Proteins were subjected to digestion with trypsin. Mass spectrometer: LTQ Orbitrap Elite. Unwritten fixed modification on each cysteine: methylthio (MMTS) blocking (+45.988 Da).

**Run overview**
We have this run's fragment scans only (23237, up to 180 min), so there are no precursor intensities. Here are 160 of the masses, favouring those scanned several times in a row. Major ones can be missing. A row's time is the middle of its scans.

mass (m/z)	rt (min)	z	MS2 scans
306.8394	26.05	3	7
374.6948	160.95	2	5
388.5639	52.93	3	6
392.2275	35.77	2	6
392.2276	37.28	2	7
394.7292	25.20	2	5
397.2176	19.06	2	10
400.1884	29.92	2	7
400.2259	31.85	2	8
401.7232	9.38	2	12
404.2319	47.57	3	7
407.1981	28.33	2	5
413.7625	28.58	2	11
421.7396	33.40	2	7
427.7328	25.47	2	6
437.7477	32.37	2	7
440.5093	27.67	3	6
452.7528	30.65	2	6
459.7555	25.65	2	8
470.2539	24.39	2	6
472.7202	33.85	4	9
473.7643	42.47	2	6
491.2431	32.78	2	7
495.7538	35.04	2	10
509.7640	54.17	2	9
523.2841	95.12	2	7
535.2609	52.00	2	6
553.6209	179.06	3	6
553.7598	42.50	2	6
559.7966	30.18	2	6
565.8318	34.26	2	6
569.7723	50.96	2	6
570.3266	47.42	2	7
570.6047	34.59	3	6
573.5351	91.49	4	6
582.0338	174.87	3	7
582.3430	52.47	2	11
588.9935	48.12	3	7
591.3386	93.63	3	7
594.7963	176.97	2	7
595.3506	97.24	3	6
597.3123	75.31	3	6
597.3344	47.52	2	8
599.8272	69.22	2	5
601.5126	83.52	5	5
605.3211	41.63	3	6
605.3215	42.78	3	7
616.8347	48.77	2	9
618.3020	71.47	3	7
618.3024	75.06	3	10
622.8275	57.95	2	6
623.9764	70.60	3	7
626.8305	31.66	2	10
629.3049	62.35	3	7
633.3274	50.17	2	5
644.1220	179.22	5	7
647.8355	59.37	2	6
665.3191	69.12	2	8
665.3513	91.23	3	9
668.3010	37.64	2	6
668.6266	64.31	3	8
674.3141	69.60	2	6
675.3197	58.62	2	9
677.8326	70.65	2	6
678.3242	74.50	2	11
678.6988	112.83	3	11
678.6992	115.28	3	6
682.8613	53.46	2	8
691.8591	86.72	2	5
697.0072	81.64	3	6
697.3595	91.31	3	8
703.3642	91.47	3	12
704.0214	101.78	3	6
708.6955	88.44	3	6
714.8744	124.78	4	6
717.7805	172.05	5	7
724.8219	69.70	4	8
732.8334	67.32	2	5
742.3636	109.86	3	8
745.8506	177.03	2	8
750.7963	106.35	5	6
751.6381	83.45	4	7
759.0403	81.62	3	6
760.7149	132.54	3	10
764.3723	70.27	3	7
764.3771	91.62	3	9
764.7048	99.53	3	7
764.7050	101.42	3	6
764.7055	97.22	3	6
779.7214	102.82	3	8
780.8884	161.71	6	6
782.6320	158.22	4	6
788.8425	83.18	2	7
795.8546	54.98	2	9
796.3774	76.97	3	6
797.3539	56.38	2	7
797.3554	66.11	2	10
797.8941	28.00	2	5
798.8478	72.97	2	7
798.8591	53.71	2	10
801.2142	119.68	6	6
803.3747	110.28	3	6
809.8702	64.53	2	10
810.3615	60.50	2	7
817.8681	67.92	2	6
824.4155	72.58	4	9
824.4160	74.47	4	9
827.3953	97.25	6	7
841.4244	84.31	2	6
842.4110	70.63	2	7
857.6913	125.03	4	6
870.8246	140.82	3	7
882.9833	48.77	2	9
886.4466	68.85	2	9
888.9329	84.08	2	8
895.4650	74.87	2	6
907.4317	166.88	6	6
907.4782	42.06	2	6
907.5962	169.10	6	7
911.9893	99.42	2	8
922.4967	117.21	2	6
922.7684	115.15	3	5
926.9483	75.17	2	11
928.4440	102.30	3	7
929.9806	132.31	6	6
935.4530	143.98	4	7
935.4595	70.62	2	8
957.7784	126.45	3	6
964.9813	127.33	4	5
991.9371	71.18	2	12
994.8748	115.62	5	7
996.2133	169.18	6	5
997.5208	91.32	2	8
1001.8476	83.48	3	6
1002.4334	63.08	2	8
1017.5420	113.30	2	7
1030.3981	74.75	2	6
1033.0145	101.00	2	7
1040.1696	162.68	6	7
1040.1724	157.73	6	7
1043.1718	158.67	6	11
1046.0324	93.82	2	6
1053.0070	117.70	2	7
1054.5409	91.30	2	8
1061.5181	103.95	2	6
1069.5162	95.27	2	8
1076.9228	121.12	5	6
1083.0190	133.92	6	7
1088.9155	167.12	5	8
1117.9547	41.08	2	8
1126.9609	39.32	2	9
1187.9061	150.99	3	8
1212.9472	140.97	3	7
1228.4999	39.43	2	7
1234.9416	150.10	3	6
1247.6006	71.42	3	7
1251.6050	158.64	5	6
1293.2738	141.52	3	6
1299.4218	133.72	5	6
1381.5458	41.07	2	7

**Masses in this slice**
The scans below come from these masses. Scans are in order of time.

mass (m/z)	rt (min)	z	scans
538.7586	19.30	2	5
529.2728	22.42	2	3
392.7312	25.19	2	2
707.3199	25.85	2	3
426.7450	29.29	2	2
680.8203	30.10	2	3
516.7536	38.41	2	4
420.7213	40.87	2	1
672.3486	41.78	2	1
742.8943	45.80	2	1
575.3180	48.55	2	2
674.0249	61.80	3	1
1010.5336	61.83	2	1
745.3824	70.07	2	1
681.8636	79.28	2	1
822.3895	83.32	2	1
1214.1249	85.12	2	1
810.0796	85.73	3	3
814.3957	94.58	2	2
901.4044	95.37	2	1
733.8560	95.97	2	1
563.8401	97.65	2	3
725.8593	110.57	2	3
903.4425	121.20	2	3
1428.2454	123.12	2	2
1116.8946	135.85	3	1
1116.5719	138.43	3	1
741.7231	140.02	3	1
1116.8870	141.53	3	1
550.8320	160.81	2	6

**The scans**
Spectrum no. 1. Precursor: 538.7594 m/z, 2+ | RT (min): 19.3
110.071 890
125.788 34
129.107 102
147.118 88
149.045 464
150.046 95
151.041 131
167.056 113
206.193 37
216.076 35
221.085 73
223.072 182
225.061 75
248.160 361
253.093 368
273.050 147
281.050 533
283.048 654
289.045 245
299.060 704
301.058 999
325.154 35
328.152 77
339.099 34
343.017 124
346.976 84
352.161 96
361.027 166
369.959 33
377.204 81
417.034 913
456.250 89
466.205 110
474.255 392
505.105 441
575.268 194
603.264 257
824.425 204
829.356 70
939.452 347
Best candidate: HDVNHPETK (prob. 99%)
Fragment matches: 110.071 (immonium H), 248.160 (y2), 253.093 (b2), 328.152 (int PET), 352.161 (b3), 377.204 (y3), 456.250 (y4-H2O), 466.205 (b4), 474.255 (y4), 575.268 (a5), 603.264 (b5), 824.425 (y7), 829.356 (b7), 939.452 (y8)

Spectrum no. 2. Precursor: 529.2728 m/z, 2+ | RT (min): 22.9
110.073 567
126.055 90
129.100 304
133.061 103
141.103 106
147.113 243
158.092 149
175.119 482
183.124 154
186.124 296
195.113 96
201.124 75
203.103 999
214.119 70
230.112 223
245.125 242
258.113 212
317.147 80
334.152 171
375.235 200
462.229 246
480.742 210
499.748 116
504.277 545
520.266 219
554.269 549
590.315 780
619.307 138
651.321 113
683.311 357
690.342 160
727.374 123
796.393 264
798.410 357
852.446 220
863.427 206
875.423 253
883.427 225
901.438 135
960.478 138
Best candidate: (+26)-RGQADELSR (prob. 80%)
Fragment matches: 158.092 (y1-NH3), 175.119 (y1), 183.124 (b1), 245.125 (y2-NH3), 375.235 (y3), 504.277 (y4), 520.266 (precursor-H2O++), 554.269 (b5), 619.307 (y5), 683.311 (b6), 690.342 (y6), 796.393 (b7), 875.423 (y8), 883.427 (b8)

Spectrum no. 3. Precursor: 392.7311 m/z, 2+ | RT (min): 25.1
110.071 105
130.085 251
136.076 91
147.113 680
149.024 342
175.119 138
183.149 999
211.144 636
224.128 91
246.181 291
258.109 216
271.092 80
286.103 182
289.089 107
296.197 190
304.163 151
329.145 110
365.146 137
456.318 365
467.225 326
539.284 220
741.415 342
Best candidate: (fo)-QTAPLVK (prob. 85%)
Fragment matches: 130.085 (y1-NH3), 147.113 (y1), 246.181 (y2), 258.109 (b2), 329.145 (b3), 456.318 (y4), 539.284 (b5)

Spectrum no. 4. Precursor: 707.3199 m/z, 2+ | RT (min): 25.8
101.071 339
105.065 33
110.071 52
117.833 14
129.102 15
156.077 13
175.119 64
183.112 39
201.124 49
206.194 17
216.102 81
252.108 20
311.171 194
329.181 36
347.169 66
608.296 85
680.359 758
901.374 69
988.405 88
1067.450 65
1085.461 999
Best candidate: ISQPSTDNSHGDR (prob. 99%)
Fragment matches: 101.071 (immonium Q), 110.071 (immonium H), 175.119 (y1), 183.112 (b2-H2O), 201.124 (b2), 311.171 (b3-H2O), 329.181 (b3), 347.169 (y3), 901.374 (y8), 988.405 (y9), 1067.450 (y10-H2O), 1085.461 (y10)

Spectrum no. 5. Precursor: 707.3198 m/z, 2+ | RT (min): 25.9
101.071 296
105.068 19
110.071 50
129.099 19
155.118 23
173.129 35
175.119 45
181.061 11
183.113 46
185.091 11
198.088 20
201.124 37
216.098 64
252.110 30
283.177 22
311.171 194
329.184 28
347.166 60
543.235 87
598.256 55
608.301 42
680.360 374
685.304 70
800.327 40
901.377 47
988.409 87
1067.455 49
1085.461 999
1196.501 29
The same precursor as scan 4 and at about the same time. Shared peaks include scan 4's b2, b3, y1, y3, y8, y9 and y10.
Best candidate: ISQPSTDNSHGDR (prob. 99%)
Fragment matches: 101.071 (immonium Q), 110.071 (immonium H), 173.129 (a2), 175.119 (y1), 183.113 (b2-H2O), 185.091 (int PS), 198.088 (int SQ-H2O), 201.124 (b2), 216.098 (int SQ), 311.171 (b3-H2O), 329.184 (b3), 347.166 (y3), 543.235 (y10++), 598.256 (y11-H2O++), 685.304 (y6), 800.327 (y7), 901.377 (y8), 988.409 (y9), 1085.461 (y10), 1196.501 (y11-NH3)

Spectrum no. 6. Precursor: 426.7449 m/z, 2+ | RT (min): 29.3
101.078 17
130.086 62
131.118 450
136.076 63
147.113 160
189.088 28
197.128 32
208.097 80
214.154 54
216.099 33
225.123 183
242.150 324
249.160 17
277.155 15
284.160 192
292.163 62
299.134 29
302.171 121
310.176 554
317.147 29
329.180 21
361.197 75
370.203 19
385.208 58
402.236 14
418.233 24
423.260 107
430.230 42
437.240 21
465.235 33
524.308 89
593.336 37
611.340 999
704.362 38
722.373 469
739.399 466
Best candidate: LQSTIYK (prob. 85%); LQSTLYK (prob. 15%)
Leucine and isoleucine cannot be told apart here.
Fragment matches, assuming the first: 130.086 (y1-NH3), 136.076 (immonium Y), 147.113 (y1), 189.088 (int ST), 214.154 (a2), 216.099 (int QS), 225.123 (b2-NH3), 242.150 (b2), 249.160 (int IY-CO), 277.155 (int IY), 284.160 (int STI-H2O), 292.163 (y2-H2O), 299.134 (int QST-H2O), 302.171 (int STI), 310.176 (y2), 317.147 (int QST), 329.180 (b3), 361.197 (y6-H2O++), 370.203 (y6++), 402.236 (a4), 418.233 (precursor-NH3++), 423.260 (y3), 430.230 (b4), 465.235 (int STIY), 524.308 (y4), 611.340 (y5), 722.373 (y6-NH3), 739.399 (y6)

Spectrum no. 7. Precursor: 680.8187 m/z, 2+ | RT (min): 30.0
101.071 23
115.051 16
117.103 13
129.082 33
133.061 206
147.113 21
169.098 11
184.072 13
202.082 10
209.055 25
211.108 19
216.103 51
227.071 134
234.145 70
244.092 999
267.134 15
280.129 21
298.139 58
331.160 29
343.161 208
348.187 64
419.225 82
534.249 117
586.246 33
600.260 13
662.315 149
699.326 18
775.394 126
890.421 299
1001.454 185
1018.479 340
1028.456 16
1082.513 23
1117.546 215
Best candidate: DQVQDLQDANSK (prob. 99%)
Fragment matches: 101.071 (immonium Q), 147.113 (y1), 184.072 (int NS-H2O), 202.082 (int NS), 234.145 (y2), 244.092 (b2), 331.160 (y3-NH3), 343.161 (b3), 348.187 (y3), 419.225 (y4), 534.249 (y5), 586.246 (b5), 662.315 (y6), 699.326 (b6), 775.394 (y7), 890.421 (y8), 1001.454 (y9-NH3), 1018.479 (y9), 1117.546 (y10)

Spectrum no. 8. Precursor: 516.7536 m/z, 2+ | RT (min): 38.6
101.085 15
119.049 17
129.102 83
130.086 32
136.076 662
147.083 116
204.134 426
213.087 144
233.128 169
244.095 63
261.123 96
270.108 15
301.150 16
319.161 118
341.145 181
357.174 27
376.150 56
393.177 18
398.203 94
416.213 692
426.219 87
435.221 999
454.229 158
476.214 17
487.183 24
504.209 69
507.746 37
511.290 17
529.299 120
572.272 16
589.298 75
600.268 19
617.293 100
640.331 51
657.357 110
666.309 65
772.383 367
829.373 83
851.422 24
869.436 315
Best candidate: YPDQLPN(deam)GK (prob. 99%)
Fragment matches: 129.102 (y1-H2O), 130.086 (y1-NH3), 136.076 (immonium Y), 204.134 (y2), 213.087 (int PD), 233.128 (a2), 244.095 (int DQ), 261.123 (b2), 270.108 (int PN(deam)G), 301.150 (y3-H2O), 319.161 (y3), 341.145 (int PDQ), 357.174 (int DQL), 376.150 (b3), 398.203 (y4-H2O), 416.213 (y4), 426.219 (y8-H2O++), 435.221 (y8++), 454.229 (int PDQL), 476.214 (a4), 487.183 (b4-NH3), 504.209 (b4), 507.746 (precursor-H2O++), 529.299 (y5), 589.298 (a5), 600.268 (b5-NH3), 617.293 (b5), 640.331 (y6-NH3), 657.357 (y6), 666.309 (int PDQLPN(deam)), 772.383 (y7), 829.373 (b7), 851.422 (y8-H2O), 869.436 (y8)

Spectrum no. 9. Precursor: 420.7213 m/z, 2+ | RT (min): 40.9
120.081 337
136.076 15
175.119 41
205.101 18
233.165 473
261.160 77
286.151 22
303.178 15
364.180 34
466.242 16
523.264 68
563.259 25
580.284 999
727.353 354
Best candidate: LFGGYQR (prob. 99%)
Fragment matches: 120.081 (immonium F), 136.076 (immonium Y), 175.119 (y1), 233.165 (a2), 261.160 (b2), 286.151 (y2-NH3), 303.178 (y2), 364.180 (y6++), 466.242 (y3), 523.264 (y4), 563.259 (y5-NH3), 580.284 (y5), 727.353 (y6)

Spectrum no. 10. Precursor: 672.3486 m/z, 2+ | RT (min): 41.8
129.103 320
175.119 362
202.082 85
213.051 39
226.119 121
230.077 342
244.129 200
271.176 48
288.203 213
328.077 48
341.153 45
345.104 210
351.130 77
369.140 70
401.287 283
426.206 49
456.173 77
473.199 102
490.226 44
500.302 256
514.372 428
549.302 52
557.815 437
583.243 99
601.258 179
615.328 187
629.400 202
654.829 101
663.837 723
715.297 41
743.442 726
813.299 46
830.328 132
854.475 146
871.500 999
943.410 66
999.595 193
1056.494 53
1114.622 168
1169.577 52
Best candidate: NDDKQNDILLR (prob. 99%)
Fragment matches: 175.119 (y1), 202.082 (a2), 213.051 (b2-NH3), 230.077 (b2), 244.129 (int DK), 271.176 (y2-NH3), 288.203 (y2), 328.077 (b3-NH3), 345.104 (b3), 401.287 (y3), 456.173 (b4-NH3), 473.199 (b4), 500.302 (y8++), 514.372 (y4), 549.302 (y9-NH3++), 557.815 (y9++), 583.243 (b5-H2O), 601.258 (b5), 615.328 (y10++), 629.400 (y5), 663.837 (precursor-NH3++), 715.297 (b6), 743.442 (y6), 813.299 (b7-NH3), 830.328 (b7), 854.475 (y7-NH3), 871.500 (y7), 943.410 (b8), 999.595 (y8), 1056.494 (b9), 1114.622 (y9), 1169.577 (b10)

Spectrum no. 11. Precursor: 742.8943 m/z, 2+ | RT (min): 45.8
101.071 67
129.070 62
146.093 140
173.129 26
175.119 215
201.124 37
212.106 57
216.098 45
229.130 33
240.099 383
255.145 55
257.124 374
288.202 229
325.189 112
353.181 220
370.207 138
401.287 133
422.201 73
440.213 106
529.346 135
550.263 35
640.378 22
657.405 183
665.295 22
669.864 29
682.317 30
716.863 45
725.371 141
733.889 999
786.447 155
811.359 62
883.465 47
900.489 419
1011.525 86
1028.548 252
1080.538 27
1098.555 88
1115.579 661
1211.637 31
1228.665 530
Best candidate: QQLSQNEQQILR (prob. 99%)
Fragment matches: 101.071 (a1), 173.129 (int LS-CO), 175.119 (y1), 201.124 (int LS), 216.098 (int SQ), 229.130 (a2), 240.099 (b2-NH3), 257.124 (b2), 288.202 (y2), 353.181 (b3-NH3), 370.207 (b3), 401.287 (y3), 440.213 (b4-NH3), 529.346 (y4), 640.378 (y5-NH3), 657.405 (y5), 669.864 (y11-H2O++), 682.317 (b6-NH3), 733.889 (precursor-H2O++), 786.447 (y6), 811.359 (b7-NH3), 883.465 (y7-NH3), 900.489 (y7), 1011.525 (y8-NH3), 1028.548 (y8), 1098.555 (y9-NH3), 1115.579 (y9), 1211.637 (y10-NH3), 1228.665 (y10)

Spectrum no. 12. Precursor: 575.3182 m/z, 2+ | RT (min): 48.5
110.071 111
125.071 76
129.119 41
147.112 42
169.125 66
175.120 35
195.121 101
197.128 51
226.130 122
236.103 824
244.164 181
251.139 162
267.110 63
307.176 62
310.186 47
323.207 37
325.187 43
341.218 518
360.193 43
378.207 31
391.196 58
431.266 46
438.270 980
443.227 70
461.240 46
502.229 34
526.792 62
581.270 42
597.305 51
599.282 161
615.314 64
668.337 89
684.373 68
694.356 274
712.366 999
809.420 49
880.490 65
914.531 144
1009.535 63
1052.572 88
Best candidate: CPVIRPPPPK (prob. 55%); CPVRIPPPPK (prob. 35%)
Two adjacent residues could be the other way round.
Fragment matches, assuming the first: 147.112 (y1), 197.128 (int PV), 244.164 (y2), 323.207 (y3-H2O), 341.218 (y3), 438.270 (y4), 597.305 (b5-H2O), 615.314 (b5), 694.356 (b6-H2O), 712.366 (b6), 809.420 (b7)

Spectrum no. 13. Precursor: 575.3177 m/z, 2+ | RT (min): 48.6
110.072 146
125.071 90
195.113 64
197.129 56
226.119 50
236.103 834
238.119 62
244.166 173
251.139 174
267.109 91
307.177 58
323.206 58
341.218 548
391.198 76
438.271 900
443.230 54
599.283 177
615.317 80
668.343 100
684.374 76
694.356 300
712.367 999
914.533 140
Best candidate: CPVIRPPPPK (prob. 45%)
Fragment matches: 195.113 (int PP), 197.129 (int PV), 244.166 (y2), 323.206 (y3-H2O), 341.218 (y3), 438.271 (y4), 615.317 (b5), 684.374 (a6), 694.356 (b6-H2O), 712.367 (b6)

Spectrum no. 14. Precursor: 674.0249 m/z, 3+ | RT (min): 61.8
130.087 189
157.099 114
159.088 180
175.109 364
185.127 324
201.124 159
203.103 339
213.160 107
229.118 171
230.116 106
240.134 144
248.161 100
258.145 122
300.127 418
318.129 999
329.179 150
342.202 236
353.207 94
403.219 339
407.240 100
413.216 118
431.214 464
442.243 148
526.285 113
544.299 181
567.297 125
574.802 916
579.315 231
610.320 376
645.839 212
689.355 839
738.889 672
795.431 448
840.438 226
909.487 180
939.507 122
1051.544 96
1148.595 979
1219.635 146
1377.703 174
Best candidate: TTDLLVSAAPSQEKPSFTK (prob. 50%); TTDILVSAAPSQEKPSFTK (prob. 50%)
Leucine and isoleucine cannot be told apart here.
Fragment matches, assuming the first: 130.087 (y1-NH3), 175.109 (a2), 201.124 (int DL-CO), 203.103 (b2), 213.160 (int LV), 229.118 (int DL), 230.116 (int SAA), 240.134 (int AAP), 248.161 (y2), 258.145 (int EK), 318.129 (b3), 342.202 (int DLL), 403.219 (a4), 431.214 (b4), 526.285 (b5-H2O), 544.299 (b5), 574.802 (y10++), 579.315 (y5), 610.320 (y11++), 645.839 (y12++), 689.355 (y13++), 738.889 (y14++), 795.431 (y15++), 909.487 (y17++), 1051.544 (y9), 1148.595 (y10), 1219.635 (y11), 1377.703 (y13)

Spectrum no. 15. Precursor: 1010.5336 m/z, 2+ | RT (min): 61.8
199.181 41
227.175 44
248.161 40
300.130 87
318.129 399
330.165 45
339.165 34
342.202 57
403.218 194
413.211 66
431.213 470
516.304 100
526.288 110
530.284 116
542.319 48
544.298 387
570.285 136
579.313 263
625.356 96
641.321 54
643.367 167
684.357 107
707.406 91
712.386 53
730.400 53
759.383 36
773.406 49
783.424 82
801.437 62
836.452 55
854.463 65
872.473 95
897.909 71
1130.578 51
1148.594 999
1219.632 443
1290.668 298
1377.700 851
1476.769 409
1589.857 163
Best candidate: TTDLLVSAAPSQEKPSFTK (prob. 50%); TTDILVSAAPSQEKPSFTK (prob. 50%)
Leucine and isoleucine cannot be told apart here.
Fragment matches, assuming the first: 199.181 (int LL-CO), 227.175 (int LL), 248.161 (y2), 318.129 (b3), 330.165 (int TDL), 342.202 (int DLL), 403.218 (a4), 431.213 (b4), 516.304 (a5), 526.288 (b5-H2O), 544.298 (b5), 570.285 (int PSQEK), 579.313 (y5), 625.356 (b6-H2O), 643.367 (b6), 707.406 (y6), 712.386 (b7-H2O), 730.400 (b7), 783.424 (b8-H2O), 801.437 (b8), 836.452 (y7), 854.463 (b9-H2O), 872.473 (b9), 1130.578 (y10-H2O), 1148.594 (y10), 1219.632 (y11), 1290.668 (y12), 1377.700 (y13), 1476.769 (y14), 1589.857 (y15)

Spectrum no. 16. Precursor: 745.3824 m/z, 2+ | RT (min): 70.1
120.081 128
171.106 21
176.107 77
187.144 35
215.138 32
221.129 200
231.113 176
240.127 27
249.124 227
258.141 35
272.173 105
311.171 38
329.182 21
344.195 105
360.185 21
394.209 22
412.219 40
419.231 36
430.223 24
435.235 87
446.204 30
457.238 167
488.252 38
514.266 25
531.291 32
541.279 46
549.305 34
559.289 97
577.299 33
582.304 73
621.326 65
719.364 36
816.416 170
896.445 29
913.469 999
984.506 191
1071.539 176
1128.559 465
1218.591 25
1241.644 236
Best candidate: FTLGSAPPHFYPR (prob. 99%)
Fragment matches: 120.081 (immonium F), 187.144 (int TL-CO), 215.138 (int TL), 221.129 (a2), 231.113 (b2-H2O), 249.124 (b2), 272.173 (y2), 329.182 (int LGSA), 344.195 (b3-H2O), 419.231 (b4), 435.235 (y3), 457.238 (y7++), 488.252 (b5-H2O), 549.305 (a6), 559.289 (b6-H2O), 577.299 (b6), 582.304 (y4), 621.326 (y11++), 719.364 (y5), 816.416 (y6), 896.445 (y7-NH3), 913.469 (y7), 984.506 (y8), 1071.539 (y9), 1128.559 (y10), 1218.591 (b11), 1241.644 (y11)

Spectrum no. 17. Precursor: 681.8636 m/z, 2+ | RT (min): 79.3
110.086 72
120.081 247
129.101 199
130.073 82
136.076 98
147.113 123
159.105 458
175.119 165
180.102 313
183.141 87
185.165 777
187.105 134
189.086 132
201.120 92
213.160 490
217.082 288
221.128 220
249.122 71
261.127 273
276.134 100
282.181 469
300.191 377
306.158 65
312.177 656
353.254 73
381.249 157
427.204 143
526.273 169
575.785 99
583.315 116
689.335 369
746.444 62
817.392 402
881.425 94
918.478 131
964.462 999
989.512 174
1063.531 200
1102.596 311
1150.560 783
Best candidate: VLSVFQYVDHR (prob. 99%)
Fragment matches: 120.081 (immonium F), 136.076 (immonium Y), 175.119 (y1), 185.165 (a2), 213.160 (b2), 276.134 (int FQ), 282.181 (b3-H2O), 300.191 (b3), 312.177 (y2), 381.249 (b4-H2O), 427.204 (y3), 526.273 (y4), 575.785 (y9++), 689.335 (y5), 817.392 (y6), 964.462 (y7), 1063.531 (y8), 1150.560 (y9)

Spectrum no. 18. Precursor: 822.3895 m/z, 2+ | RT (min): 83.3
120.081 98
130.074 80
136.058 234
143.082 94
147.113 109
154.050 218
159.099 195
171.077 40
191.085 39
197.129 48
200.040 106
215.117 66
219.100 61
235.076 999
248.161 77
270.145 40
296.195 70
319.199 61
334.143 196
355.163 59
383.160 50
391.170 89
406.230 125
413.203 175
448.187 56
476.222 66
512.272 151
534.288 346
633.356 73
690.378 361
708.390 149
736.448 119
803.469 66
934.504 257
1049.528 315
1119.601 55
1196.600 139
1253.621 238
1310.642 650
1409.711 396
Best candidate: SM(ox)VGGFDIMGVGASATK (prob. 98%)
Fragment matches: 120.081 (immonium F), 147.113 (y1), 171.077 (b2-CH4SO), 235.076 (b2), 248.161 (y2), 270.145 (b3-CH4SO), 319.199 (y3), 334.143 (b3), 391.170 (b4), 406.230 (y4), 448.187 (b5), 534.288 (y6), 633.356 (y7), 690.378 (y8), 934.504 (y10), 1049.528 (y11), 1196.600 (y12), 1253.621 (y13), 1310.642 (y14), 1409.711 (y15)

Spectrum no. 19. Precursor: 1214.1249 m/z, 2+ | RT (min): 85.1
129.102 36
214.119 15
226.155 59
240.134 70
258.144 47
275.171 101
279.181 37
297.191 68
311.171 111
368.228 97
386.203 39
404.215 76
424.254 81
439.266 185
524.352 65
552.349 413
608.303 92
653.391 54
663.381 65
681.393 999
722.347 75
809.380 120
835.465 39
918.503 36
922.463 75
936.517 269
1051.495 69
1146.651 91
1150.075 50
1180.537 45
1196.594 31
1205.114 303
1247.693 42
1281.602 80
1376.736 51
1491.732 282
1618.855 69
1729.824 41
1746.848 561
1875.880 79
Best candidate: KPAAAIEPGTPITEELSNGFEQK (prob. 99%)
Fragment matches: 129.102 (y1-H2O), 214.119 (int AAA), 226.155 (b2), 240.134 (int PAA), 258.144 (y2-NH3), 275.171 (y2), 279.181 (b3-H2O), 297.191 (b3), 311.171 (int PAAA), 368.228 (b4), 386.203 (y3-H2O), 404.215 (y3), 424.254 (int PAAAI), 439.266 (b5), 524.352 (a6), 552.349 (b6), 608.303 (y5), 663.381 (b7-H2O), 681.393 (b7), 722.347 (y6), 809.380 (y7), 835.465 (b9), 918.503 (b10-H2O), 922.463 (y8), 936.517 (b10), 1051.495 (y9), 1146.651 (b12), 1150.075 (y22++), 1180.537 (y10), 1205.114 (precursor-H2O++), 1247.693 (b13), 1281.602 (y11), 1376.736 (b14), 1491.732 (y13), 1618.855 (b16), 1729.824 (y16-NH3), 1746.848 (y16), 1875.880 (y17)

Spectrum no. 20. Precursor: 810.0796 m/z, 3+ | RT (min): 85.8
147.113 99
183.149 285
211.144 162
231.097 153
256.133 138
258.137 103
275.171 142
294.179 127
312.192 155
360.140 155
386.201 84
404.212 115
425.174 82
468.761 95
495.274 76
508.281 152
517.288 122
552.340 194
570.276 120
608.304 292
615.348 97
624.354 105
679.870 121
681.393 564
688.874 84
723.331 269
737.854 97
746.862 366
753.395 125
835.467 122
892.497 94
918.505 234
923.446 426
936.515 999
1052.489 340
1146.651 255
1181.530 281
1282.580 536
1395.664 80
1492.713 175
Against scan 19, the neutral mass is about 0.98 Da heavier. The peaks in common include scan 19's b7, b9, b10, b12, y2, y3 and y5. Moved by the same mass: that scan's y6 to 723.331, y8 to 923.446, y9 to 1052.489, y10 to 1181.530, y11 to 1282.580.
Best candidate: KPAAAIEPGTPITEELSN(deam)GFEQK (prob. 99%)
Fragment matches: 147.113 (y1), 183.149 (int PI-CO), 211.144 (int PI), 231.097 (int TE), 275.171 (y2), 294.179 (int TPI-H2O), 312.192 (int TPI), 360.140 (int TEE), 386.201 (y3-H2O), 404.212 (y3), 468.761 (b10++), 508.281 (b11-H2O++), 517.288 (b11++), 570.276 (int PITEE), 608.304 (y5), 615.348 (b13-H2O++), 624.354 (b13++), 679.870 (b14-H2O++), 681.393 (b7), 688.874 (b14++), 723.331 (y6), 737.854 (y13-H2O++), 746.862 (y13++), 753.395 (b15++), 835.467 (b9), 918.505 (b10-H2O), 923.446 (y8), 936.515 (b10), 1052.489 (y9), 1146.651 (b12), 1181.530 (y10), 1282.580 (y11), 1395.664 (y12), 1492.713 (y13)

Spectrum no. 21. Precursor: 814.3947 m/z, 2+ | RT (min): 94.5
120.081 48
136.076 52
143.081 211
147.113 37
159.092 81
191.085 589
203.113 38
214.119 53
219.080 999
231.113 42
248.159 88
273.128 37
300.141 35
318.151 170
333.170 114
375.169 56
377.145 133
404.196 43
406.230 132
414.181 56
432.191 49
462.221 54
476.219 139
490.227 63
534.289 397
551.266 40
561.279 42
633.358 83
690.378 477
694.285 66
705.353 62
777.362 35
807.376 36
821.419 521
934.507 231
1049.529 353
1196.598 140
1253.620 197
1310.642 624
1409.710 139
Against scan 18, this peptide measures about 15.99 Da lighter. Shared peaks include that scan's y7, y8, y10, y11, y12, y13, y14 and y15. Moved by the same mass: scan 18's b2 to 219.080, b3 to 318.151, b4 to 375.169, b5 to 432.191.
Best candidate: SMVGGFDIMGVGASATK (prob. 99%)
Fragment matches: 120.081 (immonium F), 147.113 (y1), 191.085 (a2), 214.119 (int VGG), 219.080 (b2), 248.159 (y2), 300.141 (b3-H2O), 318.151 (b3), 375.169 (b4), 377.145 (int GGFD), 404.196 (a5), 406.230 (y4), 414.181 (b5-H2O), 432.191 (b5), 534.289 (y6), 633.358 (y7), 690.378 (y8), 694.285 (b7), 705.353 (y15++), 807.376 (b8), 821.419 (y9), 934.507 (y10), 1049.529 (y11), 1196.598 (y12), 1253.620 (y13), 1310.642 (y14), 1409.710 (y15)

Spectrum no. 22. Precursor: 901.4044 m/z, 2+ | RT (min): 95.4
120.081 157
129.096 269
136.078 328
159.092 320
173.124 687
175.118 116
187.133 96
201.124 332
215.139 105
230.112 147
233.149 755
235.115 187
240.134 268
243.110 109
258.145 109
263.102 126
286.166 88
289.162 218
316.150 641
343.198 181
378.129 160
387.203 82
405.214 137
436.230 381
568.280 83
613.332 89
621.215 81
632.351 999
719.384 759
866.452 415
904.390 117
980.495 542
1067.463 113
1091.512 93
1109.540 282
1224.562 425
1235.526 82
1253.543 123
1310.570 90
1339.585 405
Best candidate: SLDFDDENFSPVFNR (prob. 99%)
Fragment matches: 120.081 (immonium F), 175.118 (y1), 201.124 (b2), 263.102 (int DF), 289.162 (y2), 316.150 (b3), 378.129 (int DFD), 436.230 (y3), 632.351 (y5), 719.384 (y6), 866.452 (y7), 980.495 (y8), 1109.540 (y9), 1224.562 (y10), 1339.585 (y11)

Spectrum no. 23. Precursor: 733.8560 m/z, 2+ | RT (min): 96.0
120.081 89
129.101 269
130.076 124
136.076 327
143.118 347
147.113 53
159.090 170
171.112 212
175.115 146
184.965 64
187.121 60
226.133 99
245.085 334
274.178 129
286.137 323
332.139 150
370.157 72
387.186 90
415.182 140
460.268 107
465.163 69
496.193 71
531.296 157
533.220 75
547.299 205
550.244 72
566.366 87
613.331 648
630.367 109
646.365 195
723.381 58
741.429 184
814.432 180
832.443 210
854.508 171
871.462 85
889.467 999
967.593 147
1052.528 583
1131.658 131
Best candidate: GLDEYGW(ox)VAWVR (prob. 55%); GLDEYGWVAW(ox)VR (prob. 15%)
Localization is not certain.
Fragment matches, assuming the first: 136.076 (immonium Y), 143.118 (a2), 159.090 (immonium W), 171.112 (b2), 286.137 (b3), 387.186 (a4), 415.182 (b4), 460.268 (y3), 465.163 (int DEYG), 531.296 (y4), 630.367 (y5), 832.443 (y6), 889.467 (y7), 1052.528 (y8)

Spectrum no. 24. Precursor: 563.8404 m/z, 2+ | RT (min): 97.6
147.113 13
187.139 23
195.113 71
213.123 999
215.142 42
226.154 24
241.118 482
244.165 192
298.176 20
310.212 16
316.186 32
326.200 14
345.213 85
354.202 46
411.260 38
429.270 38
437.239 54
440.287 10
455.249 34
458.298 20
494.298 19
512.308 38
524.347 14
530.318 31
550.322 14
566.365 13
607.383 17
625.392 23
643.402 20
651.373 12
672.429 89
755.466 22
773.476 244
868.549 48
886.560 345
Best candidate: (+26)-DVLTITLTPK (prob. 85%)
Fragment matches: 147.113 (y1), 213.123 (a2), 226.154 (y2-H2O), 241.118 (b2), 244.165 (y2), 298.176 (int TIT-H2O), 316.186 (int TIT), 345.213 (y3), 354.202 (b3), 429.270 (int LTIT), 437.239 (b4-H2O), 440.287 (y4-H2O), 455.249 (b4), 458.298 (y4), 550.322 (b5-H2O), 651.373 (b6-H2O), 672.429 (y6), 755.466 (y7-H2O), 773.476 (y7), 868.549 (y8-H2O), 886.560 (y8)

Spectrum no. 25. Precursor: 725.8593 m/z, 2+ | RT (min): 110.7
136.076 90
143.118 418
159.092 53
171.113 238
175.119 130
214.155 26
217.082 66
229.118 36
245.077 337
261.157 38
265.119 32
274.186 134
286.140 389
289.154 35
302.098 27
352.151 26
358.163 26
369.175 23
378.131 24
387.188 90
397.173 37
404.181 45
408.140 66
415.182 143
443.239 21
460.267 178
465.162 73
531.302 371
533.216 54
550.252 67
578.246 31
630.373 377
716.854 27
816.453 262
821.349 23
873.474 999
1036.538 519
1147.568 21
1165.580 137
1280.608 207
Best candidate: GLDEYGWVAWVR (prob. 99%)
Fragment matches: 136.076 (immonium Y), 143.118 (a2), 159.092 (immonium W), 171.113 (b2), 175.119 (y1), 217.082 (int DE-CO), 229.118 (int LD), 245.077 (int DE), 274.186 (y2), 286.140 (b3), 358.163 (int LDE), 387.188 (a4), 397.173 (b4-H2O), 408.140 (int DEY), 415.182 (b4), 443.239 (y3-NH3), 460.267 (y3), 465.162 (int DEYG), 531.302 (y4), 550.252 (a5), 578.246 (b5), 630.373 (y5), 716.854 (precursor-H2O++), 816.453 (y6), 821.349 (b7), 873.474 (y7), 1036.538 (y8), 1147.568 (y9-H2O), 1165.580 (y9), 1280.608 (y10)

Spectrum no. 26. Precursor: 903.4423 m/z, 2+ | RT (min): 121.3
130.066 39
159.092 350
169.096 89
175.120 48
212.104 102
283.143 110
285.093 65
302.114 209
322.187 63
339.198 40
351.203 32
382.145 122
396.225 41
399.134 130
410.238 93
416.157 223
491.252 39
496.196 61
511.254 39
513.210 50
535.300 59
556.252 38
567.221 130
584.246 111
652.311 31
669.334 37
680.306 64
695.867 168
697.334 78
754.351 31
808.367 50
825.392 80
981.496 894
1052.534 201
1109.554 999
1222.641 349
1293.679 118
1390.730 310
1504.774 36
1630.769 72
Best candidate: WDNPALGAPWYNVFR (prob. 99%)
Fragment matches: 159.092 (immonium W), 169.096 (int PA), 175.120 (y1), 212.104 (int NP), 283.143 (int NPA), 302.114 (b2), 322.187 (y2), 396.225 (int NPAL), 399.134 (b3-NH3), 410.238 (int PALGA), 416.157 (b3), 491.252 (y7++), 513.210 (b4), 535.300 (y4), 556.252 (a5), 567.221 (b5-NH3), 584.246 (b5), 669.334 (a6), 680.306 (b6-NH3), 695.867 (y12++), 697.334 (b6), 754.351 (b7), 808.367 (b8-NH3), 825.392 (b8), 981.496 (y7), 1052.534 (y8), 1109.554 (y9), 1222.641 (y10), 1293.679 (y11), 1390.730 (y12), 1504.774 (y13)

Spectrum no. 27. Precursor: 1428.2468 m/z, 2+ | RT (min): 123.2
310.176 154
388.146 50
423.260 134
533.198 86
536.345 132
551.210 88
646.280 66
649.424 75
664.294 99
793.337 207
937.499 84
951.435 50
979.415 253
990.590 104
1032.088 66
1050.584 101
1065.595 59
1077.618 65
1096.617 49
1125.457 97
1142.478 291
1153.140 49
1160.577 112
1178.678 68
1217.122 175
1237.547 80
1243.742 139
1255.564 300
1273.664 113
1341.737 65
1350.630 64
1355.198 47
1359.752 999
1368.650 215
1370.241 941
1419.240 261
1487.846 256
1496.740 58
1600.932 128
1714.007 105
Best candidate: EISAQTFSYN(deam)LKINLSRIISHEYK (prob. 35%); EISAQ(deam)TFSYNLKINLSRIISHEYK (prob. 15%)
Localization is not certain.
Fragment matches, assuming the first: 310.176 (y2), 646.280 (y5-NH3), 1125.457 (b10-NH3), 1142.478 (b10), 1255.564 (b11), 1273.664 (b22++), 1341.737 (y11-H2O), 1355.198 (b23++), 1359.752 (y11), 1419.240 (precursor-H2O++), 1496.740 (b13), 1600.932 (y13), 1714.007 (y14)

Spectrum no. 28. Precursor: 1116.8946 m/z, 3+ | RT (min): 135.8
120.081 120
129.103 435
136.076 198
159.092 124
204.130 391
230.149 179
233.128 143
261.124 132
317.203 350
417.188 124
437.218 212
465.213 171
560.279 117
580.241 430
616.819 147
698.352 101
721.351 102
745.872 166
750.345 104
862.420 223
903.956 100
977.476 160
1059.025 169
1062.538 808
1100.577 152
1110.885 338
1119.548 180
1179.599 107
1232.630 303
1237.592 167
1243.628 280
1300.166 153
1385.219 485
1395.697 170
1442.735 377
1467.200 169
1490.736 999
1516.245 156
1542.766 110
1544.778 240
Best candidate: YPGFN(deam)GLIQQIYFSTKPGVFLDSEDDVIGK (prob. 70%); PYGFN(deam)GLIQQIYFSTKPGVFLDSEDDVIGK (prob. 30%)
Two adjacent residues could be the other way round.
Fragment matches, assuming the first: 120.081 (immonium F), 129.103 (y1-H2O), 136.076 (immonium Y), 230.149 (int TK), 233.128 (a2), 261.124 (b2), 437.218 (a4), 465.213 (b4), 580.241 (b5), 745.872 (y14++), 750.345 (b7), 862.420 (y8), 903.956 (y17++), 1059.025 (y19++), 1062.538 (y29+++), 1110.885 (precursor-H2O+++), 1119.548 (b10), 1179.599 (y21++), 1232.630 (b11), 1237.592 (y11), 1243.628 (y22++), 1300.166 (y23++), 1385.219 (y25++), 1395.697 (b12), 1442.735 (y26++), 1467.200 (b26++), 1490.736 (y14), 1542.766 (b13), 1544.778 (y28++)

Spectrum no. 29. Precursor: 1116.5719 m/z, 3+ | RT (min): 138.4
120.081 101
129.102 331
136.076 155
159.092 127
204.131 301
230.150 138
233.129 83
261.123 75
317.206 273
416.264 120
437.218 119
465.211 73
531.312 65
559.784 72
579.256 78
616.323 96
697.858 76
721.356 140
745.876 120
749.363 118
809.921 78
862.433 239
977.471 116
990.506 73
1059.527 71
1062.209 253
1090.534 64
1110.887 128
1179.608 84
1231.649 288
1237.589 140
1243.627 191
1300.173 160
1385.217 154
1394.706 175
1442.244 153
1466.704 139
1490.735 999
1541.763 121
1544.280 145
Best candidate: YPGFNGLIQQIYFSTKPGVFLDSEDDVIGK (prob. 80%); PYGFNGLIQQIYFSTKPGVFLDSEDDVIGK (prob. 10%)
Two adjacent residues could be the other way round.
Fragment matches, assuming the first: 120.081 (immonium F), 129.102 (y1-H2O), 136.076 (immonium Y), 204.131 (y2), 230.150 (int TK), 233.129 (a2), 261.123 (b2), 437.218 (a4), 465.211 (b4), 531.312 (y5), 579.256 (b5), 745.876 (y14++), 749.363 (b7), 809.921 (y15++), 862.433 (b8), 990.506 (b9), 1062.209 (y29+++), 1090.534 (y10), 1110.887 (precursor-NH3+++), 1179.608 (y21++), 1231.649 (b11), 1237.589 (y11), 1243.627 (b22++), 1300.173 (y23++), 1385.217 (y25++), 1394.706 (b12), 1442.244 (y26++), 1466.704 (b26++), 1490.735 (y14), 1541.763 (b13), 1544.280 (y28++)

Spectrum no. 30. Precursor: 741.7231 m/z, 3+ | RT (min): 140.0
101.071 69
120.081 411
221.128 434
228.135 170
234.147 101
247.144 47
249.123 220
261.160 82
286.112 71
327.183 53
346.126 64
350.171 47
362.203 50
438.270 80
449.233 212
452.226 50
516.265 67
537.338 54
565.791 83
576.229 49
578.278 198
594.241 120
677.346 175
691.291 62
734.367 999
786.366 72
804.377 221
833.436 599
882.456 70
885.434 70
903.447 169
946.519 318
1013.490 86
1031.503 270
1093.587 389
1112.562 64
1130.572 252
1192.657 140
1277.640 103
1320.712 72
Best candidate: TFTEDPIVQVFLVGVESQSK (prob. 99%)
Fragment matches: 101.071 (immonium Q), 120.081 (immonium F), 221.128 (a2), 228.135 (int VQ), 234.147 (y2), 247.144 (int VF), 249.123 (b2), 261.160 (int FL), 346.126 (int TED), 350.171 (b3), 362.203 (y3), 438.270 (int PIVQ), 449.233 (y4), 537.338 (int PIVQV), 576.229 (b5-H2O), 578.278 (y5), 594.241 (b5), 677.346 (y6), 691.291 (b6), 734.367 (y7), 786.366 (b7-H2O), 804.377 (b7), 833.436 (y8), 885.434 (b8-H2O), 903.447 (b8), 946.519 (y9), 1013.490 (b9-H2O), 1031.503 (b9), 1093.587 (y10), 1112.562 (b10-H2O), 1130.572 (b10), 1192.657 (y11), 1277.640 (b11), 1320.712 (y12)

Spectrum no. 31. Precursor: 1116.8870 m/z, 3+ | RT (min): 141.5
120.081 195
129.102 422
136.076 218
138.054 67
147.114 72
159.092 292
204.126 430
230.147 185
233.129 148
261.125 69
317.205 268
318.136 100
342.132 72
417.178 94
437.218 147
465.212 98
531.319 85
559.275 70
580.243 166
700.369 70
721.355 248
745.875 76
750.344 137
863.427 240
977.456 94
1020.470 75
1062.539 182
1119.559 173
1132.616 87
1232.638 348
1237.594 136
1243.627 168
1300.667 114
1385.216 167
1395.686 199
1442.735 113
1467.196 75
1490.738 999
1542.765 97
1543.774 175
Best candidate: YPGFN(deam)GLIQQIYFSTKPGVFLDSEDDVIGK (prob. 80%); PYGFN(deam)GLIQQIYFSTKPGVFLDSEDDVIGK (prob. 10%)
Two adjacent residues could be the other way round.
Fragment matches, assuming the first: 120.081 (immonium F), 129.102 (y1-H2O), 136.076 (immonium Y), 147.114 (y1), 233.129 (a2), 261.125 (b2), 417.178 (int PGFN(deam)), 437.218 (a4), 465.212 (b4), 531.319 (y5), 580.243 (b5), 745.875 (y14++), 750.344 (b7), 863.427 (b8), 977.456 (y9), 1062.539 (y29+++), 1119.559 (b10), 1232.638 (b11), 1237.594 (y11), 1243.627 (y22++), 1385.216 (y25++), 1395.686 (b12), 1442.735 (y26++), 1467.196 (b26++), 1490.738 (y14), 1542.765 (b13), 1543.774 (b13 iso1)

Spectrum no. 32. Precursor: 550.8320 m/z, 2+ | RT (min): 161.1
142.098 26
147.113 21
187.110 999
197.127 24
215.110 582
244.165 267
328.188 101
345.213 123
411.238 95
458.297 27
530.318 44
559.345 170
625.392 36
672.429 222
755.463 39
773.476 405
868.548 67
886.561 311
Against scan 24, the neutral mass is about 26.02 Da lighter. Shared peaks include scan 24's y1, y2, y3, y4, y6, y7 and y8. Moved by the same mass: that scan's b3 to 328.188.
Best candidate: DVLTITLTPK (prob. 99%)
Fragment matches: 147.113 (y1), 187.110 (a2), 244.165 (y2), 328.188 (b3), 345.213 (y3), 458.297 (y4), 559.345 (y5), 672.429 (y6), 755.463 (y7-H2O), 773.476 (y7), 868.548 (y8-H2O), 886.561 (y8)

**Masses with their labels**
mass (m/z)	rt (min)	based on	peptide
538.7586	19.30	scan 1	HDVNHPETK
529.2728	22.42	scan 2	(+26)-RGQADELSR (uncertain)
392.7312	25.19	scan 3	(fo)-QTAPLVK
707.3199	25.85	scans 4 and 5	ISQPSTDNSHGDR
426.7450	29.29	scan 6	LQSTIYK
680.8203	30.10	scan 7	DQVQDLQDANSK
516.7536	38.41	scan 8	YPDQLPN(deam)GK
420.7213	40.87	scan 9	LFGGYQR
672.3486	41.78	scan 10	NDDKQNDILLR
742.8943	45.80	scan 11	QQLSQNEQQILR
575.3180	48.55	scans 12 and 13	CPVIRPPPPK (uncertain)
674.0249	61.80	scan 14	TTDLLVSAAPSQEKPSFTK (I or L uncertain)
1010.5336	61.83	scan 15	TTDLLVSAAPSQEKPSFTK (I or L uncertain)
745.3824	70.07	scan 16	FTLGSAPPHFYPR
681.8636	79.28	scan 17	VLSVFQYVDHR
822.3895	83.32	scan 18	SM(ox)VGGFDIMGVGASATK
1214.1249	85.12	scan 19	KPAAAIEPGTPITEELSNGFEQK
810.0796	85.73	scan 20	KPAAAIEPGTPITEELSN(deam)GFEQK
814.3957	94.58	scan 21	SMVGGFDIMGVGASATK
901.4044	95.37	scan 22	SLDFDDENFSPVFNR
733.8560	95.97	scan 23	GLDEYGW(ox)VAWVR (uncertain)
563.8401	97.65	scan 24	(+26)-DVLTITLTPK
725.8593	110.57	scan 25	GLDEYGWVAWVR
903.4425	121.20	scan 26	WDNPALGAPWYNVFR
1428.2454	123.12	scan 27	EISAQTFSYN(deam)LKINLSRIISHEYK (only a guess)
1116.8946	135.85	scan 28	YPGFN(deam)GLIQQIYFSTKPGVFLDSEDDVIGK (uncertain)
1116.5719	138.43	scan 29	YPGFNGLIQQIYFSTKPGVFLDSEDDVIGK (uncertain)
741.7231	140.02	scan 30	TFTEDPIVQVFLVGVESQSK
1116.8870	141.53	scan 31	YPGFN(deam)GLIQQIYFSTKPGVFLDSEDDVIGK (uncertain)
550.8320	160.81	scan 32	DVLTITLTPK